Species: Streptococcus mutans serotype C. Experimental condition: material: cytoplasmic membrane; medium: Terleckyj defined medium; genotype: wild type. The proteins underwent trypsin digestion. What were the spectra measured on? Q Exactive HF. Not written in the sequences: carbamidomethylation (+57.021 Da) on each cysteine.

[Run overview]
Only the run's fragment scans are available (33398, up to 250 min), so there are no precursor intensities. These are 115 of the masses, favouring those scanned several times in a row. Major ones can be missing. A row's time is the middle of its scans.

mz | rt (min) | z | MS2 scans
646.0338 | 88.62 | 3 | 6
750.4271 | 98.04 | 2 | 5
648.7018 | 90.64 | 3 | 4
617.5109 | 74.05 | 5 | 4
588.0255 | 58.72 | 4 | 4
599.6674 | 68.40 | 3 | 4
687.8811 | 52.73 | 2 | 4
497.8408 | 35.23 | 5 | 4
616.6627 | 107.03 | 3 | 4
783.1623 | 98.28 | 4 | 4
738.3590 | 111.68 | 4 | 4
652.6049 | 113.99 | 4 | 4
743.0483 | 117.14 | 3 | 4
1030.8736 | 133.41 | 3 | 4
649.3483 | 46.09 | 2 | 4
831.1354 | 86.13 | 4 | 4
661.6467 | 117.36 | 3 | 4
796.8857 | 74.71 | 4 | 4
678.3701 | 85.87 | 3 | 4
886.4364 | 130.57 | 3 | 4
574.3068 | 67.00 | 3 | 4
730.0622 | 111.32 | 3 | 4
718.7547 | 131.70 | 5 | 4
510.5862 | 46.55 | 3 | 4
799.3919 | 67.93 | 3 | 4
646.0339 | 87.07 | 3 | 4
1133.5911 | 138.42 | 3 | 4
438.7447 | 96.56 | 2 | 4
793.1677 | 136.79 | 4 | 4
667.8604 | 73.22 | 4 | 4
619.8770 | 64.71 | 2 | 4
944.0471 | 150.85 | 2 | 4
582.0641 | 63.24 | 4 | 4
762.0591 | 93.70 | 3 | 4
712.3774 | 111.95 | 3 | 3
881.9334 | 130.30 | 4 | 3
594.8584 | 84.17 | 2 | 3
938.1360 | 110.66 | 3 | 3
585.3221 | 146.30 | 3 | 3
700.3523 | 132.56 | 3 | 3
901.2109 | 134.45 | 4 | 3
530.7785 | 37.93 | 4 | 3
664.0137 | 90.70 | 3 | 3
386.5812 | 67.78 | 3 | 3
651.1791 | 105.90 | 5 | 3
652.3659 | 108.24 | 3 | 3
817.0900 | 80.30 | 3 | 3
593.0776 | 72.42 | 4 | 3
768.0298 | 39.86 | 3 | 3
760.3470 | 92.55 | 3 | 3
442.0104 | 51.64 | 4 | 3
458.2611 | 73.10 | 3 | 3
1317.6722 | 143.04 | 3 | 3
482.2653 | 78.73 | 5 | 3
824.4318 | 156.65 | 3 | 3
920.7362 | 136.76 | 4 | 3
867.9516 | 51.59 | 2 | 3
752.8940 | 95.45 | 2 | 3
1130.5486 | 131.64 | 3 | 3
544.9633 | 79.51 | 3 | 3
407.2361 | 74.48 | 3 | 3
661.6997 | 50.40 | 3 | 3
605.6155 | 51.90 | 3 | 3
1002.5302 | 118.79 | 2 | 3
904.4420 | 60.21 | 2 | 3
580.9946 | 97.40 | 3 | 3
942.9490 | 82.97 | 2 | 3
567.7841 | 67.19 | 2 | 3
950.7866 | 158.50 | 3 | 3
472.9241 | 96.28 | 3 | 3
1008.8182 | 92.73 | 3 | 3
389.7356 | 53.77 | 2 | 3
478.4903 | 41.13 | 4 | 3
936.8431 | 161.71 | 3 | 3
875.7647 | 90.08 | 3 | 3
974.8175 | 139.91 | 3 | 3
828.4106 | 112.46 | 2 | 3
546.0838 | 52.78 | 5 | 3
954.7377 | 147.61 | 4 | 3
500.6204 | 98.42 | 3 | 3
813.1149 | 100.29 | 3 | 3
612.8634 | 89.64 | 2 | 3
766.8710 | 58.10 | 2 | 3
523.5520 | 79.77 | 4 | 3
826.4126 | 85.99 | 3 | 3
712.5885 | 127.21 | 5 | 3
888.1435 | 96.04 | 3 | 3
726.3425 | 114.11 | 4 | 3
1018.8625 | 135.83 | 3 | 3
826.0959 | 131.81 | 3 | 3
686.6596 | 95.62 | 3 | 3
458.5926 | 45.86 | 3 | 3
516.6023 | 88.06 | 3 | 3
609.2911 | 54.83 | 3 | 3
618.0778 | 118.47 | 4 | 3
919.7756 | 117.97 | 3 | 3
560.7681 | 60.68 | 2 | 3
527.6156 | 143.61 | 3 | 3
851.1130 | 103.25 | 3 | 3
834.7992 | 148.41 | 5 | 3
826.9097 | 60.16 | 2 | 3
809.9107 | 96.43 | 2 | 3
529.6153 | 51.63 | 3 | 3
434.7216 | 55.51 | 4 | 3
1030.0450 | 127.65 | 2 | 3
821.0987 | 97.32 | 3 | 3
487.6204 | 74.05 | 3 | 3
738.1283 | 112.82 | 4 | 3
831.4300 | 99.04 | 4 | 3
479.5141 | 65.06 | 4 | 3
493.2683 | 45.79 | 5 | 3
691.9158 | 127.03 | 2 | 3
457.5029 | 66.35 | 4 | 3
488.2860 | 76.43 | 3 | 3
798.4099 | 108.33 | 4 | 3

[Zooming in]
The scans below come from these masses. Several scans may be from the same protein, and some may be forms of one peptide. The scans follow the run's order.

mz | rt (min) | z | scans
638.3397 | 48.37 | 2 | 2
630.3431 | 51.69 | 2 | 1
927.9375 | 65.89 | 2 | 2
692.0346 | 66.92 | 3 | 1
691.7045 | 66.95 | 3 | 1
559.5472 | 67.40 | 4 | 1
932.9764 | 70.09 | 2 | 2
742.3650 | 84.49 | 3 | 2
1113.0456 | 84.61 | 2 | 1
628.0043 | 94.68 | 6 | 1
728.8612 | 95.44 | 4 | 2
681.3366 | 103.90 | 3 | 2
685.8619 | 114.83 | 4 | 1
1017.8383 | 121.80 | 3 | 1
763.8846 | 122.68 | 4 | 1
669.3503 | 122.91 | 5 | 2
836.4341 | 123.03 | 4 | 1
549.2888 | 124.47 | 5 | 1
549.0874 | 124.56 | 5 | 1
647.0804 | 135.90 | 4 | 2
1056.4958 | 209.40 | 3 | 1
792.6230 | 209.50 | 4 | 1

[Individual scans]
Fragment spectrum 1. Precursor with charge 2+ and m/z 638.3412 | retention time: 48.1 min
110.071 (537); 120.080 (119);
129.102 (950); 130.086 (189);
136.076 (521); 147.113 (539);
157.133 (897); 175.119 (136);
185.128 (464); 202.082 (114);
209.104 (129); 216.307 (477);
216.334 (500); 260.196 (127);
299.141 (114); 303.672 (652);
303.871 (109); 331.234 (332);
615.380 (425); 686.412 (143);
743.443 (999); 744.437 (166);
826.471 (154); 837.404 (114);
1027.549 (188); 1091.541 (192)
Labelled peaks:
- 129.102: y_1-H2O
- 130.086: y_1-NH3
- 147.113: y_1
- 157.133: a_2
- 185.128: b_2
- 202.082: int SN
- 260.196: y_2
- 331.234: y_3
- 615.380: y_6
- 686.412: y_7
- 743.443: y_8
- 826.471: y_9-CH4SO
- 1027.549: y_11-CH4SO
- 1091.541: y_11
Interpretation: ALSNM(+15.99)GAGNIALK
Probability: 0.99

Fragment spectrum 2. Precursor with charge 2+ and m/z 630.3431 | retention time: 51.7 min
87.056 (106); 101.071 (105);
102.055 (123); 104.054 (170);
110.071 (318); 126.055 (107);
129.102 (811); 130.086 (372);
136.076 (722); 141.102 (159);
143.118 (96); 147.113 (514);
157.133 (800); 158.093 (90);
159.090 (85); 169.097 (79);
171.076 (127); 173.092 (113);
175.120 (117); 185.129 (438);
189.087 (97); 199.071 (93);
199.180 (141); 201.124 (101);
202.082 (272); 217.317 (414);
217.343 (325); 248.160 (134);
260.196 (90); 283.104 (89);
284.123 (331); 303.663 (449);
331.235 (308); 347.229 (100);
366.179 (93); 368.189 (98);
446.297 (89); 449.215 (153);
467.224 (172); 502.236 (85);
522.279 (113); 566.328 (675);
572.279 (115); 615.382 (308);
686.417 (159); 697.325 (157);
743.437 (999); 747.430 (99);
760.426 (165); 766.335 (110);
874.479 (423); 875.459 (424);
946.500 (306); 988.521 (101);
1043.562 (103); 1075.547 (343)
Relative to scan 1, this peptide measures about 16.00 Da lighter. Recurring here: that scan's b_2, y_1, y_2, y_3, y_6, y_7 and y_8. Moved by the same mass: scan 1's y_11 to 1075.547.
Labelled peaks:
- 87.056: imm. N
- 104.054: imm. M
- 129.102: y_1-H2O
- 130.086: y_1-NH3
- 147.113: y_1
- 157.133: a_2
- 185.129: b_2
- 260.196: y_2
- 331.235: y_3
- 368.189: b_4-H2O
- 615.382: y_6
- 686.417: y_7
- 743.437: y_8
- 874.479: y_9
- 988.521: y_10
- 1075.547: y_11
Interpretation: ALSNMGAGNIALK
Probability: 0.99

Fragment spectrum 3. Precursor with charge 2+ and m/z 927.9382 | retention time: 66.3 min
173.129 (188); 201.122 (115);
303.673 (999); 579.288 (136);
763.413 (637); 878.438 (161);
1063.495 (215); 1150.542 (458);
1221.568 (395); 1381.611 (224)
Labelled peaks:
- 173.129: a_2
- 201.122: b_2
- 579.288: y_5
- 763.413: y_7
- 878.438: y_8
- 1150.542: y_11
- 1221.568: y_12
- 1381.611: y_13
Interpretation: SITTACASANDAIGEAFR
Probability: 0.90

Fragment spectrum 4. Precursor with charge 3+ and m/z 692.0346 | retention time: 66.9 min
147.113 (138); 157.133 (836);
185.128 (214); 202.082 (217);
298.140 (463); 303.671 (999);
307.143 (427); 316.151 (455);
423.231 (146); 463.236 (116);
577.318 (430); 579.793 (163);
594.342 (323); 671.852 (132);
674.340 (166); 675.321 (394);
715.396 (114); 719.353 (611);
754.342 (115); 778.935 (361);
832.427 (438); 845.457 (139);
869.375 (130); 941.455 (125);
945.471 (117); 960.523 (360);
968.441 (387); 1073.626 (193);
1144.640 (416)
Labelled peaks:
- 147.113: y_1
- 157.133: a_2
- 185.128: b_2
- 202.082: int SN
- 307.143: y_2
- 463.236: y_4
- 719.353: y_7
- 778.935: y_16++
- 832.427: y_8
- 960.523: y_9
- 1073.626: y_10
- 1144.640: y_11
Interpretation: ALSNMGAGNIALKIGAQGVCK as its M+1 isotope
Probability: 0.80
Lower-ranked matches: ALSN(+0.98)MGAGNIALKIGAQGVCK (0.15)
The extra dalton could be deamidation or an isotope peak.

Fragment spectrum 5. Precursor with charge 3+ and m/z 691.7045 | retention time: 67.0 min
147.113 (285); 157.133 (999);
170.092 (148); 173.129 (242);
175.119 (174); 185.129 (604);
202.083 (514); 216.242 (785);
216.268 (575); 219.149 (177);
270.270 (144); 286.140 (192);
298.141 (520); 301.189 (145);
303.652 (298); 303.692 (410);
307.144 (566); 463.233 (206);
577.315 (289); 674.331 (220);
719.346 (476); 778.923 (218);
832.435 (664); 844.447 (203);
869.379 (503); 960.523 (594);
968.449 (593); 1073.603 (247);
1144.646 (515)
Against scan 2, this peptide measures about 813.42 Da heavier. Recurring here: that scan's b_2 and y_1. Moved by the same mass: scan 2's y_2 to 1073.603 (y_10 here), y_3 to 1144.646 (y_11 here).
Labelled peaks:
- 147.113: y_1
- 157.133: a_2
- 185.129: b_2
- 202.083: int SN
- 307.144: y_2
- 463.233: y_4
- 719.346: y_7
- 778.923: y_16++
- 832.435: y_8
- 844.447: y_17++
- 960.523: y_9
- 1073.603: y_10
- 1144.646: y_11
Interpretation: ALSNMGAGNIALKIGAQGVCK
Probability: 0.99

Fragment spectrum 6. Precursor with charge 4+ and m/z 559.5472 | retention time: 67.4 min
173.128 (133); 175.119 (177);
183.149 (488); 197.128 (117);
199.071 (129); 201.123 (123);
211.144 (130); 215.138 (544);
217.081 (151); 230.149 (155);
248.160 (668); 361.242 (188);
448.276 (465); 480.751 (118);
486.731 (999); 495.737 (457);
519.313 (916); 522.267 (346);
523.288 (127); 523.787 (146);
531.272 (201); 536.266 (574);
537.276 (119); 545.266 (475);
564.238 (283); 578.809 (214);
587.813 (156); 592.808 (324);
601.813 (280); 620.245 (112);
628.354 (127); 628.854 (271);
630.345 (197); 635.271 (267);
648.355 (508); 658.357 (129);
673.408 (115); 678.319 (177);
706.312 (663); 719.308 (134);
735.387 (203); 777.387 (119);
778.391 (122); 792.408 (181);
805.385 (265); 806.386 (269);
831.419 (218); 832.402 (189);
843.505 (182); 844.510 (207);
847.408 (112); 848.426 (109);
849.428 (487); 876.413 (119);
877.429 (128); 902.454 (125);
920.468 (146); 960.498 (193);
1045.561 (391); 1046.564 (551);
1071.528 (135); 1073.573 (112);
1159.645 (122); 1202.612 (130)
Labelled peaks:
- 173.128: int SI-CO
- 199.071: int SE-H2O
- 201.123: int SI
- 215.138: a_2
- 217.081: int SE
- 230.149: y_2-H2O
- 248.160: y_2
- 361.242: y_3
- 448.276: y_4
- 486.731: b_8-H2O++
- 495.737: b_8++
- 519.313: y_5
- 536.266: b_9-H2O++
- 545.266: b_9++
- 592.808: b_10-H2O++
- 601.813: b_10++
- 630.345: y_6-H2O
- 648.355: y_6
- 658.357: b_11++
- 735.387: y_7
- 792.408: y_8
- 831.419: y_9-H2O
- 832.402: y_9-NH3
- 849.428: y_9
- 902.454: y_10-H2O
- 920.468: y_10
- 1071.528: b_9-H2O
- 1202.612: b_10
Interpretation: EIKYGFHDVILAGGSEASITK
Probability: 0.99

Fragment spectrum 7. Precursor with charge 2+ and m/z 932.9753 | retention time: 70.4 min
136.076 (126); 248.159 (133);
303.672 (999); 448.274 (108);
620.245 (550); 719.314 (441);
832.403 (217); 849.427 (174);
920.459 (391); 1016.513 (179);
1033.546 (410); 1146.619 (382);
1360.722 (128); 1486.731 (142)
Compared with scan 6, the neutral mass is about 370.22 Da lighter. Recurring here: that scan's y_2, y_4, y_9 and y_10. Shifted by that mass: that scan's b_10 to 832.403 (b_7 here).
Labelled peaks:
- 136.076: imm. Y
- 248.159: y_2
- 448.274: y_4
- 620.245: b_5
- 719.314: b_6
- 832.403: b_7
- 849.427: y_9
- 920.459: y_10
- 1016.513: b_9
- 1033.546: y_11
- 1146.619: y_12
- 1360.722: y_14
Interpretation: YGFHDVILAGGSEASITK
Probability: 0.90

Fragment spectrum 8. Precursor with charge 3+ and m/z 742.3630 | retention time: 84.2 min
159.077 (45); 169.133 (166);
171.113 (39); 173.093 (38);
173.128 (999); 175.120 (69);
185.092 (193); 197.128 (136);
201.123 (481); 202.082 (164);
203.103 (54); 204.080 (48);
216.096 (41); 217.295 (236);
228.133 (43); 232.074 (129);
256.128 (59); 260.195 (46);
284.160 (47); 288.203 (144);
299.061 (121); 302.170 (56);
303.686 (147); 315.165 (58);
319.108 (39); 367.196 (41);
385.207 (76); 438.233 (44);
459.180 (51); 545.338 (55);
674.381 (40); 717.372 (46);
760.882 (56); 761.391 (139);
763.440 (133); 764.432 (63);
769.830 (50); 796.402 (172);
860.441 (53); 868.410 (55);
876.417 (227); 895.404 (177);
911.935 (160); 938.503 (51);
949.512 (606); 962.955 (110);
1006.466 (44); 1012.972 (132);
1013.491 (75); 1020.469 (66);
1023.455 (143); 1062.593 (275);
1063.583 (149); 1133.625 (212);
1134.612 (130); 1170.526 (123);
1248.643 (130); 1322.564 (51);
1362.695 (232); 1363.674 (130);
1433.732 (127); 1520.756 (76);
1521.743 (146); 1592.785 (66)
Relative to scan 3, this peptide measures about 370.21 Da heavier. Recurring here: scan 3's b_2. Moved by the same mass: scan 3's y_5 to 949.512 (y_8 here), y_7 to 1133.625 (y_10 here), y_8 to 1248.643 (y_11 here), y_11 to 1520.756 (y_14 here).
Labelled peaks:
- 159.077: int AS
- 171.113: int IG
- 173.128: a_2
- 185.092: int TT-H2O
- 201.123: b_2
- 203.103: int TT
- 204.080: int AC-CO
- 232.074: int AC
- 260.195: y_2
- 284.160: b_3-H2O
- 302.170: b_3
- 319.108: int CAS
- 385.207: b_4-H2O
- 438.233: y_7-NH3++
- 545.338: y_4
- 717.372: y_13++
- 760.882: y_14++
- 763.440: y_6
- 796.402: y_15++
- 876.417: y_16++
- 911.935: y_17++
- 949.512: y_8
- 1012.972: y_19++
- 1062.593: y_9
- 1133.625: y_10
- 1248.643: y_11
- 1362.695: y_12
- 1433.732: y_13
- 1520.756: y_14
Interpretation: SITTACASANDAIGEAFREIK
Probability: 0.90

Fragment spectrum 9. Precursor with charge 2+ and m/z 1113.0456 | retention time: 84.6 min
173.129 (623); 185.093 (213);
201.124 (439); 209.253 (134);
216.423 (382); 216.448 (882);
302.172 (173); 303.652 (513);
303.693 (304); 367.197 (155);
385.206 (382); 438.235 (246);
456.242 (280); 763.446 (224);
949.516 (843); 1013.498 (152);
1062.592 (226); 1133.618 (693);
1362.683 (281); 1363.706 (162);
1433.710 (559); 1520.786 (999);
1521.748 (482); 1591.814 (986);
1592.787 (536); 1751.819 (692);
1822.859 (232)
The same neutral mass as scan 8, at another charge and at about the same time. Recurring here: that scan's b_2, b_3, y_6, y_8, y_9, y_10, y_12 and y_14.
Labelled peaks:
- 173.129: a_2
- 201.124: b_2
- 302.172: b_3
- 385.206: b_4-H2O
- 456.242: b_5-H2O
- 763.446: y_6
- 949.516: y_8
- 1062.592: y_9
- 1133.618: y_10
- 1362.683: y_12
- 1520.786: y_14
- 1591.814: y_15
- 1751.819: y_16
- 1822.859: y_17
Interpretation: SITTACASANDAIGEAFREIK
Probability: 0.99

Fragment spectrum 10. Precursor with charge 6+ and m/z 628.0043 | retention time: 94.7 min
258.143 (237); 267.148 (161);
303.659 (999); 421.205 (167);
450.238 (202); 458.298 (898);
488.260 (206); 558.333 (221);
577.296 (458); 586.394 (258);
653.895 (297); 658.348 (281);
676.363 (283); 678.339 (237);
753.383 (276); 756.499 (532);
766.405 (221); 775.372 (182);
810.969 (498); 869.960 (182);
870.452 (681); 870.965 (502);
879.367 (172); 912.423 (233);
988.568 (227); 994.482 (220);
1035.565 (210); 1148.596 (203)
Labelled peaks:
- 258.143: int VTG
- 458.298: y_4
- 586.394: y_5
- 653.895: y_12++
- 658.348: b_7-H2O
- 676.363: b_7
- 756.499: y_7
- 810.969: y_15++
Interpretation: VVVTGYGVTSPIGHTPEDFWNSLHDGKIGIKPITK
Probability: 0.60

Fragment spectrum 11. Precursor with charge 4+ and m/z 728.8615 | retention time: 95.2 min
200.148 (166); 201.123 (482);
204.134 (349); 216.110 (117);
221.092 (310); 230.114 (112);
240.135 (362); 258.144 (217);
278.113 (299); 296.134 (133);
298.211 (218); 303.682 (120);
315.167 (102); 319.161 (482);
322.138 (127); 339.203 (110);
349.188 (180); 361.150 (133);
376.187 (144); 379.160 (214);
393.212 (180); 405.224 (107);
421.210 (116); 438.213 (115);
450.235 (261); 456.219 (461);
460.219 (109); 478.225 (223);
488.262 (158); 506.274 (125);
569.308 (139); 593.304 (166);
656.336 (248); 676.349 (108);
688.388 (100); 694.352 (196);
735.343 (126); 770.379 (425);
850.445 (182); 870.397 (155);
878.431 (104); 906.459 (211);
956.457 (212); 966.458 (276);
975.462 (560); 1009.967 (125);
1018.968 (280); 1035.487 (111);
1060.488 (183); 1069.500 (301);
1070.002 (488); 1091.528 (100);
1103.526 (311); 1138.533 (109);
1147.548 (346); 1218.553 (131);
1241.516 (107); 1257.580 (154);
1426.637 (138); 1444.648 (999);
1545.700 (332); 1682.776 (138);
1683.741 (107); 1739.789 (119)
Labelled peaks:
- 201.123: int VT
- 204.134: y_2
- 221.092: int GY
- 240.135: int VTG-H2O
- 258.144: int VTG
- 278.113: int GYG
- 296.134: int GHT
- 298.211: b_3
- 315.167: int NSL
- 319.161: y_3
- 322.138: int TGY
- 379.160: int TGYG
- 405.224: int PIGH
- 421.210: int VTGY
- 438.213: y_4-H2O
- 456.219: y_4
- 506.274: int PIGHT
- 569.308: y_5
- 656.336: y_6
- 770.379: y_7
- 870.397: y_15++
- 956.457: y_8
- 966.458: y_17-H2O++
- 975.462: y_17++
- 1009.967: y_18-H2O++
- 1018.968: y_18++
- 1060.488: y_19-H2O++
- 1069.500: y_19++
- 1070.002: y_19++ iso1
- 1103.526: y_9
- 1138.533: y_21-H2O++
- 1147.548: y_21++
- 1218.553: y_10
- 1257.580: y_23++
- 1426.637: y_12-H2O
- 1444.648: y_12
- 1545.700: y_13
- 1682.776: y_14
- 1739.789: y_15
Interpretation: VVVTGYGVTSPIGHTPEDFWNSLHDGK
Probability: 0.99

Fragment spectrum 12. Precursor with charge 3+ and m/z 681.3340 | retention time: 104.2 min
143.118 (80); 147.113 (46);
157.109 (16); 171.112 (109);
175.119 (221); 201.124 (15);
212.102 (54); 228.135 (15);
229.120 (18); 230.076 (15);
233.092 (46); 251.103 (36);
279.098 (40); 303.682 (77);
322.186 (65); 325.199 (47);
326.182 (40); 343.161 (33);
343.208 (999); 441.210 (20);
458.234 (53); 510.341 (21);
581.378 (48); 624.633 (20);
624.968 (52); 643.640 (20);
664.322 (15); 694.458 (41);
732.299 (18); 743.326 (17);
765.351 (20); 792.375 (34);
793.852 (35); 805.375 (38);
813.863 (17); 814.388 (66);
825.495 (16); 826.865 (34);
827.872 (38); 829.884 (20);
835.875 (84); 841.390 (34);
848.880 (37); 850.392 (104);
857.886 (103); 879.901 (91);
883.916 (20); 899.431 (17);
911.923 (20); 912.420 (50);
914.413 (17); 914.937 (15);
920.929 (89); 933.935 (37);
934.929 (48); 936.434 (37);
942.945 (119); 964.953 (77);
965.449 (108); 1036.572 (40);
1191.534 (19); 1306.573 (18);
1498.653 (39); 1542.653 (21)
Labelled peaks:
- 143.118: a_2
- 157.109: y_1-H2O
- 171.112: b_2
- 175.119: y_1
- 201.124: int LS
- 228.135: int GIG
- 325.199: y_3-H2O
- 326.182: y_3-NH3
- 343.208: y_3
- 441.210: y_4-NH3
- 458.234: y_4
- 624.633: y_18+++
- 643.640: y_19+++
- 879.901: y_17++
- 936.434: y_18++
- 964.953: y_19++
- 965.449: y_19++ iso1
Interpretation: IGIGGFNALTALSTTEDPAR with a calcium ion in place of two protons (+37.947 Da) (unlocalised)
Probability: 0.40

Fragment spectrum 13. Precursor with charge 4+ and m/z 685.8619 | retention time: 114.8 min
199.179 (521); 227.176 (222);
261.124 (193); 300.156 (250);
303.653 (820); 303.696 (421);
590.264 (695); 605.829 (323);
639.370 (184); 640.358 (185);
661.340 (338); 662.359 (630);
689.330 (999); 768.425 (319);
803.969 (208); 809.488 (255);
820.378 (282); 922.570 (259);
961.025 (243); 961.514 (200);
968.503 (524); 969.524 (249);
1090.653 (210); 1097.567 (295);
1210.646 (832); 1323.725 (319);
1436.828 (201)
Labelled peaks:
- 199.179: int LI-CO
- 227.176: int LI
- 590.264: b_5
- 605.829: y_10++
- 639.370: y_5
- 661.340: a_6
- 662.359: y_11++
- 689.330: b_6
- 768.425: y_6
- 803.969: y_14++
- 820.378: b_7
- 961.025: y_18++
- 1097.567: y_9
- 1210.646: y_10
- 1323.725: y_11
- 1436.828: y_12
Interpretation: DRNGFVMGEGAAVLILESLEHAQKR
Probability: 0.90

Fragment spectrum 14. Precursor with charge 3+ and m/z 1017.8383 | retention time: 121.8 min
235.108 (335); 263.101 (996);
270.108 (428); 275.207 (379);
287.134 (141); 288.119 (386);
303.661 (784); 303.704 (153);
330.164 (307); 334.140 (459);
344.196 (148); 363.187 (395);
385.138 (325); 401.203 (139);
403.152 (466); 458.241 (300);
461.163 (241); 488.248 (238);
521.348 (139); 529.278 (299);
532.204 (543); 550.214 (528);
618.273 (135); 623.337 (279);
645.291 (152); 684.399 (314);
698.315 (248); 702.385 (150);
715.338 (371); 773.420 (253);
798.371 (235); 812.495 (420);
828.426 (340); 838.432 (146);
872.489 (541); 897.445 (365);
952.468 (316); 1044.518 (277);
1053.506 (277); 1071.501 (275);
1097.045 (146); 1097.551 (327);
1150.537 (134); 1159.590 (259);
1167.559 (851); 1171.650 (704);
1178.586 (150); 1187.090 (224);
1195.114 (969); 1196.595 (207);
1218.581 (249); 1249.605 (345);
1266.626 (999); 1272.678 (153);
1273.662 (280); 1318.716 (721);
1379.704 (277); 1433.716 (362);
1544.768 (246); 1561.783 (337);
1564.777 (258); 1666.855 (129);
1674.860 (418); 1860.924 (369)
Labelled peaks:
- 235.108: a_2
- 263.101: b_2
- 270.108: int ASE-H2O
- 275.207: y_2
- 288.119: int ASE
- 330.164: int SEI
- 334.140: b_3
- 344.196: int PVF
- 401.203: int ASEI
- 458.241: int PVFN
- 488.248: int PFDK
- 521.348: y_4
- 529.278: int PVFNA
- 532.204: b_5-H2O
- 550.214: b_5
- 645.291: b_6-H2O
- 684.399: y_5
- 812.495: y_6
- 1097.045: y_18++
- 1097.551: y_18++ iso1
- 1171.650: y_9
- 1195.114: y_20++
- 1318.716: y_10
- 1544.768: y_12-NH3
- 1561.783: y_12
- 1674.860: y_13
- 1860.924: y_15
Interpretation: FDASEIPVFNAGEIQDFPFDKYFVKK
Probability: 0.99
Likely co-fragmented peptide: MKSEIIAVGTEILTGQIVNTNSQFLSEK, charge 3, m/z 1017.54; its peaks: y_3 363.187, y_5 623.337, b_6 702.385, b_7 773.420, y_7 838.432, b_8 872.489, y_8 952.468, y_10 1167.559, y_11 1266.626, b_12 1272.678, y_12 1379.704

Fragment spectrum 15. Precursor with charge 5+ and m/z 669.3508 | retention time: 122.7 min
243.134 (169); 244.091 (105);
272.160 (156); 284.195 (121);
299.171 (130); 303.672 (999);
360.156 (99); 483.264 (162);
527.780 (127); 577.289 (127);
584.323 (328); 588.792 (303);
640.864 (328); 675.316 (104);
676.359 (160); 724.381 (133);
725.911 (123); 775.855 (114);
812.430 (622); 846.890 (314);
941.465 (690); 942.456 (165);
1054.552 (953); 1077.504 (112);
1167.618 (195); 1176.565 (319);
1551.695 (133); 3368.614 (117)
Labelled peaks:
- 243.134: int LE
- 244.091: int GEG
- 272.160: b_3
- 284.195: int AVL
- 299.171: int GAAV
- 360.156: int PFD
- 483.264: y_4
- 527.780: y_9++
- 584.323: y_10++
- 640.864: y_11++
- 724.381: b_13++
- 725.911: y_13++
- 812.430: y_7
- 941.465: y_8
- 1054.552: y_9
- 1167.618: y_10
Interpretation: SAIPFDKDRNGFVMGEGAAVLILESLEHAQK
Probability: 0.90

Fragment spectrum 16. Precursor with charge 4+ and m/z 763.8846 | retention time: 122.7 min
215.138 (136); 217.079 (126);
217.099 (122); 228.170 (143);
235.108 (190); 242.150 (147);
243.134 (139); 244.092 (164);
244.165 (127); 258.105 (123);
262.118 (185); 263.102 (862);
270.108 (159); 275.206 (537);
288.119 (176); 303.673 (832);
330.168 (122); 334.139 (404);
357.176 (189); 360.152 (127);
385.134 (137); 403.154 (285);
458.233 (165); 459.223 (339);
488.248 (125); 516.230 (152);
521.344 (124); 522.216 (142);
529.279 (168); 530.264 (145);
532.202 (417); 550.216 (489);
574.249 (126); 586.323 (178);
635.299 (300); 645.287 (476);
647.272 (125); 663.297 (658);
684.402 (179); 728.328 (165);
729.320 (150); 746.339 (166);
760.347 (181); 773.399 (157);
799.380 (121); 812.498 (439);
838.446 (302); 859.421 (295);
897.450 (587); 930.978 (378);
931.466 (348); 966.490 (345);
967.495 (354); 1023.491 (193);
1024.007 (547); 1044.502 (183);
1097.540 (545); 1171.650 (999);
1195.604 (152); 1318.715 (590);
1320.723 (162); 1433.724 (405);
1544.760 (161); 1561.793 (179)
Against scan 14, the neutral mass is about 1.02 Da heavier. Recurring here: scan 14's b_5, y_2, y_4, y_5, y_6, y_9, y_10 and y_12. Shifted by that mass, divided by the ion's charge: scan 14's y_18++ to 1097.540, y_20++ to 1195.604.
Labelled peaks:
- 215.138: int EI-CO
- 217.079: int SE
- 228.170: int VK
- 235.108: a_2
- 242.150: int IQ
- 243.134: int EI
- 244.092: int QD
- 258.105: int AGE
- 263.102: b_2
- 270.108: int ASE-H2O
- 275.206: y_2
- 288.119: int ASE
- 334.139: b_3
- 357.176: int IQD
- 360.152: int DFP
- 403.154: b_4-H2O
- 459.223: int PVFN(+0.98)
- 488.248: int PFDK
- 521.344: y_4
- 522.216: a_5
- 532.202: b_5-H2O
- 550.216: b_5
- 586.323: y_9++
- 635.299: a_6
- 645.287: b_6-H2O
- 663.297: b_6
- 684.402: y_5
- 760.347: b_7
- 812.498: y_6
- 859.421: b_8
- 930.978: y_15++
- 966.490: y_16++
- 1024.007: y_17++
- 1097.540: y_18++
- 1171.650: y_9
- 1195.604: y_20++
- 1318.715: y_10
- 1433.724: y_11
- 1544.760: y_12-NH3
- 1561.793: y_12
Interpretation: FDASEIPVFN(+0.98)AGEIQDFPFDKYFVKK
Probability: 0.95

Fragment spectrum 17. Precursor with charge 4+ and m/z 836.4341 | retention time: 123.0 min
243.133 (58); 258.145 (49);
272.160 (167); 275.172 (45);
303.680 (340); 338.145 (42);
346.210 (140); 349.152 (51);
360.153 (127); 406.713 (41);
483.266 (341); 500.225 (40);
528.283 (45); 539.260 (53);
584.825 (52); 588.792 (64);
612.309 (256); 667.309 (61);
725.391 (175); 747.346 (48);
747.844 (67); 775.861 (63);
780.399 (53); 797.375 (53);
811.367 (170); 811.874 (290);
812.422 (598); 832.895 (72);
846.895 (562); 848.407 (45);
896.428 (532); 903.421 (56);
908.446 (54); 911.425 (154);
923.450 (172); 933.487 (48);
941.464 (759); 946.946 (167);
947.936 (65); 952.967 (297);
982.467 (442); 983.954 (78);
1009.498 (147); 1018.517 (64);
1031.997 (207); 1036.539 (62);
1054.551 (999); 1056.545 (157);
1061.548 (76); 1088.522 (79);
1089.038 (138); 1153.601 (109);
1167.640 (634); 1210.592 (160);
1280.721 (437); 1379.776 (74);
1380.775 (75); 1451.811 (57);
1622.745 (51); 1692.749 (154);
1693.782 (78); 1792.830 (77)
Same neutral mass as scan 15, in a different charge state and at about the same time. Recurring here: scan 15's b_3, y_4, y_7, y_8, y_9 and y_10.
Labelled peaks:
- 243.133: int LE
- 258.145: y_2-NH3
- 272.160: b_3
- 275.172: y_2
- 338.145: int EHA
- 346.210: y_3
- 360.153: int PFD
- 406.713: y_7++
- 483.266: y_4
- 612.309: y_5
- 725.391: y_6
- 812.422: y_7
- 911.425: b_17++
- 923.450: y_8-H2O
- 941.464: y_8
- 946.946: b_18++
- 982.467: b_19++
- 1031.997: b_20++
- 1036.539: y_9-H2O
- 1054.551: y_9
- 1167.640: y_10
- 1280.721: y_11
- 1379.776: y_12
- 1380.775: y_12 iso1
Interpretation: SAIPFDKDRNGFVMGEGAAVLILESLEHAQK
Probability: 0.90

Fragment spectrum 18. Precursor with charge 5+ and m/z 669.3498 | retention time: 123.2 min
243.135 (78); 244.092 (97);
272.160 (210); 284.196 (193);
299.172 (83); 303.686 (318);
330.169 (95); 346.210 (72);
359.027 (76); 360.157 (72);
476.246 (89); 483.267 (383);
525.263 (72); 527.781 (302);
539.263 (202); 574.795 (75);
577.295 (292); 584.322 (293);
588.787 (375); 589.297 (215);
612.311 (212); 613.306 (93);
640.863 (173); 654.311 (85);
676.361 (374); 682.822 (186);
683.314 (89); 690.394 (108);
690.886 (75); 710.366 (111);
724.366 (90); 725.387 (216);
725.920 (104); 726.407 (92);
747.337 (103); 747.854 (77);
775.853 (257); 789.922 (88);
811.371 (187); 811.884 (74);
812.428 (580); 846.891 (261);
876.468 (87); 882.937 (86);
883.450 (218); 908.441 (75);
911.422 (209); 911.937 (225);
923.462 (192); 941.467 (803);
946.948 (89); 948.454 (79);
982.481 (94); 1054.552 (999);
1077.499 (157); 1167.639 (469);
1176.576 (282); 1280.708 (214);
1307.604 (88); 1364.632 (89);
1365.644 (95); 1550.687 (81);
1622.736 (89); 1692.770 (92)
Same precursor as scan 15. Recurring here: scan 15's y_7, y_8, y_9, y_9++, y_10, y_10++, y_11++ and y_13++.
Labelled peaks:
- 243.135: int LE
- 244.092: int GEG
- 272.160: b_3
- 284.196: int AVL
- 299.172: int GAAV
- 346.210: y_3
- 360.157: int PFD
- 483.267: y_4
- 527.781: y_9++
- 584.322: y_10++
- 612.311: y_5
- 613.306: b_6-H2O
- 640.863: y_11++
- 690.394: y_12++
- 724.366: b_13++
- 725.387: y_6
- 725.920: y_13++
- 812.428: y_7
- 882.937: b_16++
- 911.422: b_17++
- 923.462: y_8-H2O
- 941.467: y_8
- 946.948: b_18++
- 982.481: b_19++
- 1054.552: y_9
- 1167.639: y_10
- 1280.708: y_11
Interpretation: SAIPFDKDRNGFVMGEGAAVLILESLEHAQK
Probability: 0.99

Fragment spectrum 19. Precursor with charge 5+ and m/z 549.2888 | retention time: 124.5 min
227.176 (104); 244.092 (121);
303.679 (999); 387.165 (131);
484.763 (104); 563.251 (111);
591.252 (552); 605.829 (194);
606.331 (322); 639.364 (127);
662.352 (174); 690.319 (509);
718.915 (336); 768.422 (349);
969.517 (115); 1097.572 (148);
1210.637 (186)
Labelled peaks:
- 227.176: int LI
- 244.092: int GEG
- 387.165: b_3
- 484.763: y_8++
- 591.252: b_5
- 605.829: y_10++
- 606.331: y_10++ iso1
- 639.364: y_5
- 690.319: b_6
- 718.915: y_12++
- 768.422: y_6
- 1097.572: y_9
- 1210.637: y_10
Interpretation: DRN(+0.98)GFVMGEGAAVLILESLEHAQKR as its M+1 isotope
Probability: 0.90

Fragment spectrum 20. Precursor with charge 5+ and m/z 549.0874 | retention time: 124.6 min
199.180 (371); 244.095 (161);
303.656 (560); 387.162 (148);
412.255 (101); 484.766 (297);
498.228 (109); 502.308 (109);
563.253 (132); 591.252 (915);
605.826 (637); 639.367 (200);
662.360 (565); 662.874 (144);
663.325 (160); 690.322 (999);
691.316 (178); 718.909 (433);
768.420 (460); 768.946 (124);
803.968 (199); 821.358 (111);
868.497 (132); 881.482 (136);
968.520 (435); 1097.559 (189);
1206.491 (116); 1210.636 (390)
Against scan 13, the neutral mass is about 0.98 Da heavier. Recurring here: that scan's y_5, y_6, y_9, y_10, y_10++, y_11++ and y_14++. Moved by the same mass: that scan's b_5 to 591.252, b_6 to 690.322, b_7 to 821.358.
Labelled peaks:
- 387.162: b_3
- 484.766: y_8++
- 502.308: y_4
- 563.253: a_5
- 591.252: b_5
- 605.826: y_10++
- 639.367: y_5
- 662.360: y_11++
- 690.322: b_6
- 718.909: y_12++
- 768.420: y_6
- 803.968: y_14++
- 821.358: b_7
- 881.482: y_7
- 968.520: y_8
- 1097.559: y_9
- 1210.636: y_10
Interpretation: DRN(+0.98)GFVMGEGAAVLILESLEHAQKR
Probability: 0.95

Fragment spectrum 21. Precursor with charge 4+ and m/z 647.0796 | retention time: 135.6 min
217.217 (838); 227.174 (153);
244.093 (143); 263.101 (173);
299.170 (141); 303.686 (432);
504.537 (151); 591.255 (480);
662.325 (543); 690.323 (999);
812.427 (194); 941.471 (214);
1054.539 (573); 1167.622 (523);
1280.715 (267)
Against scan 20, this peptide measures about 156.11 Da lighter. Shared peaks include scan 20's b_5 and b_6. Moved by the same mass: scan 20's y_8 to 812.427 (y_7 here), y_10 to 1054.539 (y_9 here).
Labelled peaks:
- 227.174: int LI
- 244.093: int GEG
- 299.170: int GAAV
- 591.255: b_5
- 662.325: a_6
- 690.323: b_6
- 812.427: y_7
- 941.471: y_8
- 1054.539: y_9
- 1167.622: y_10
- 1280.715: y_11
Interpretation: DRN(+0.98)GFVMGEGAAVLILESLEHAQK
Probability: 0.90

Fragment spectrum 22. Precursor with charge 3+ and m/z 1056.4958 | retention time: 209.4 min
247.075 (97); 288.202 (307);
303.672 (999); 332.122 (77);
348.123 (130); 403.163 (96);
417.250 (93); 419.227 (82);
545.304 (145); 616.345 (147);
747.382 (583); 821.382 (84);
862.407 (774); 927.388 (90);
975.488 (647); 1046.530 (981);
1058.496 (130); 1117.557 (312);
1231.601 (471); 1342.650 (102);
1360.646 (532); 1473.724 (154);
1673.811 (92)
Labelled peaks:
- 247.075: b_2
- 288.202: y_2
- 348.123: b_3
- 403.163: int AAME
- 417.250: y_3
- 419.227: int AIYA
- 545.304: y_4
- 616.345: y_5
- 747.382: y_6
- 862.407: y_7
- 927.388: b_8-H2O
- 975.488: y_8
- 1046.530: y_9
- 1058.496: b_9
- 1117.557: y_10
- 1231.601: y_11
- 1342.650: y_12-H2O
- 1360.646: y_12
- 1473.724: y_13
- 1673.811: y_15
Interpretation: MDTYSLYAIYAAMEAIENAALDMAQEIR
Probability: 0.99

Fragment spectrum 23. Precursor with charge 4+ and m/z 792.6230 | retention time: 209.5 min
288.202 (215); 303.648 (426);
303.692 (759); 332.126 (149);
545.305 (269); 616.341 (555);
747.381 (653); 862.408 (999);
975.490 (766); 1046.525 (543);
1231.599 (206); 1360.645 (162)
The same neutral mass as scan 22, at another charge and at about the same time. The peaks in common include that scan's y_4, y_5, y_6, y_7, y_8, y_9, y_11 and y_12.
Labelled peaks:
- 288.202: y_2
- 332.126: int AME
- 545.305: y_4
- 616.341: y_5
- 747.381: y_6
- 862.408: y_7
- 975.490: y_8
- 1046.525: y_9
- 1231.599: y_11
- 1360.645: y_12
Interpretation: MDTYSLYAIYAAMEAIENAALDMAQEIR
Probability: 0.90

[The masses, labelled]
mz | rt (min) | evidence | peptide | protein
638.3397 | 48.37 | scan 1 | ALSNM(+15.99)GAGNIALK | fabF
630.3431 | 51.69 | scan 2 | ALSNMGAGNIALK | fabF
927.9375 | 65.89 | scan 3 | SITTACASANDAIGEAFR | fabF
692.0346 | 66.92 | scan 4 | ALSNMGAGNIALKIGAQGVCK as its M+1 isotope (uncertain) | fabF
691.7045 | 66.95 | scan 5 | ALSNMGAGNIALKIGAQGVCK | fabF
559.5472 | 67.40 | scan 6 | EIKYGFHDVILAGGSEASITK | fabF
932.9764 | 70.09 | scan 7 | YGFHDVILAGGSEASITK | fabF
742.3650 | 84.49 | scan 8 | SITTACASANDAIGEAFREIK | fabF
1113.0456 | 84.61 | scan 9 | SITTACASANDAIGEAFREIK | fabF
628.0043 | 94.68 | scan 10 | VVVTGYGVTSPIGHTPEDFWNSLHDGKIGIKPITK (uncertain) | fabF, if the peptide is right
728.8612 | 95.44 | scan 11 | VVVTGYGVTSPIGHTPEDFWNSLHDGK | fabF
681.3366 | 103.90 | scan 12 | IGIGGFNALTALSTTEDPAR, carrying a calcium ion in place of two protons (+37.947 Da) at an undetermined site (only a guess) | fabF, if the peptide is right
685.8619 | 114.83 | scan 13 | DRNGFVMGEGAAVLILESLEHAQKR | fabF
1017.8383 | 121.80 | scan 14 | FDASEIPVFNAGEIQDFPFDKYFVKK | fabF
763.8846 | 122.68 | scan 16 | FDASEIPVFN(+0.98)AGEIQDFPFDKYFVKK | fabF
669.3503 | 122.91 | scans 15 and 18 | SAIPFDKDRNGFVMGEGAAVLILESLEHAQK | fabF
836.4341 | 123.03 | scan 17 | SAIPFDKDRNGFVMGEGAAVLILESLEHAQK | fabF
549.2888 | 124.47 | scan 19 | DRN(+0.98)GFVMGEGAAVLILESLEHAQKR as its M+1 isotope | fabF
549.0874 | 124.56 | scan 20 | DRN(+0.98)GFVMGEGAAVLILESLEHAQKR | fabF
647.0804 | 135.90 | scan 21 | DRN(+0.98)GFVMGEGAAVLILESLEHAQK | fabF
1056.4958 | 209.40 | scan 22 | MDTYSLYAIYAAMEAIENAALDMAQEIR | fabF
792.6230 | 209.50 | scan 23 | MDTYSLYAIYAAMEAIENAALDMAQEIR | fabF

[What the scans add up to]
- Scans 1, 2, 3, 4, 5, 6, 7, 8, 9, 11, 13, 14, 15, 16, 17, 18, 19, 20, 21, 22 and 23: 12 peptides of 3-oxoacyl-[acyl-carrier-protein] synthase 2 (fabF, A0AAX1K2D4). These scans cover residues 6-32, 41-66, 71-98, 138-197 and 218-249 of its 410 residues. Scans 10 and 12 may belong here too.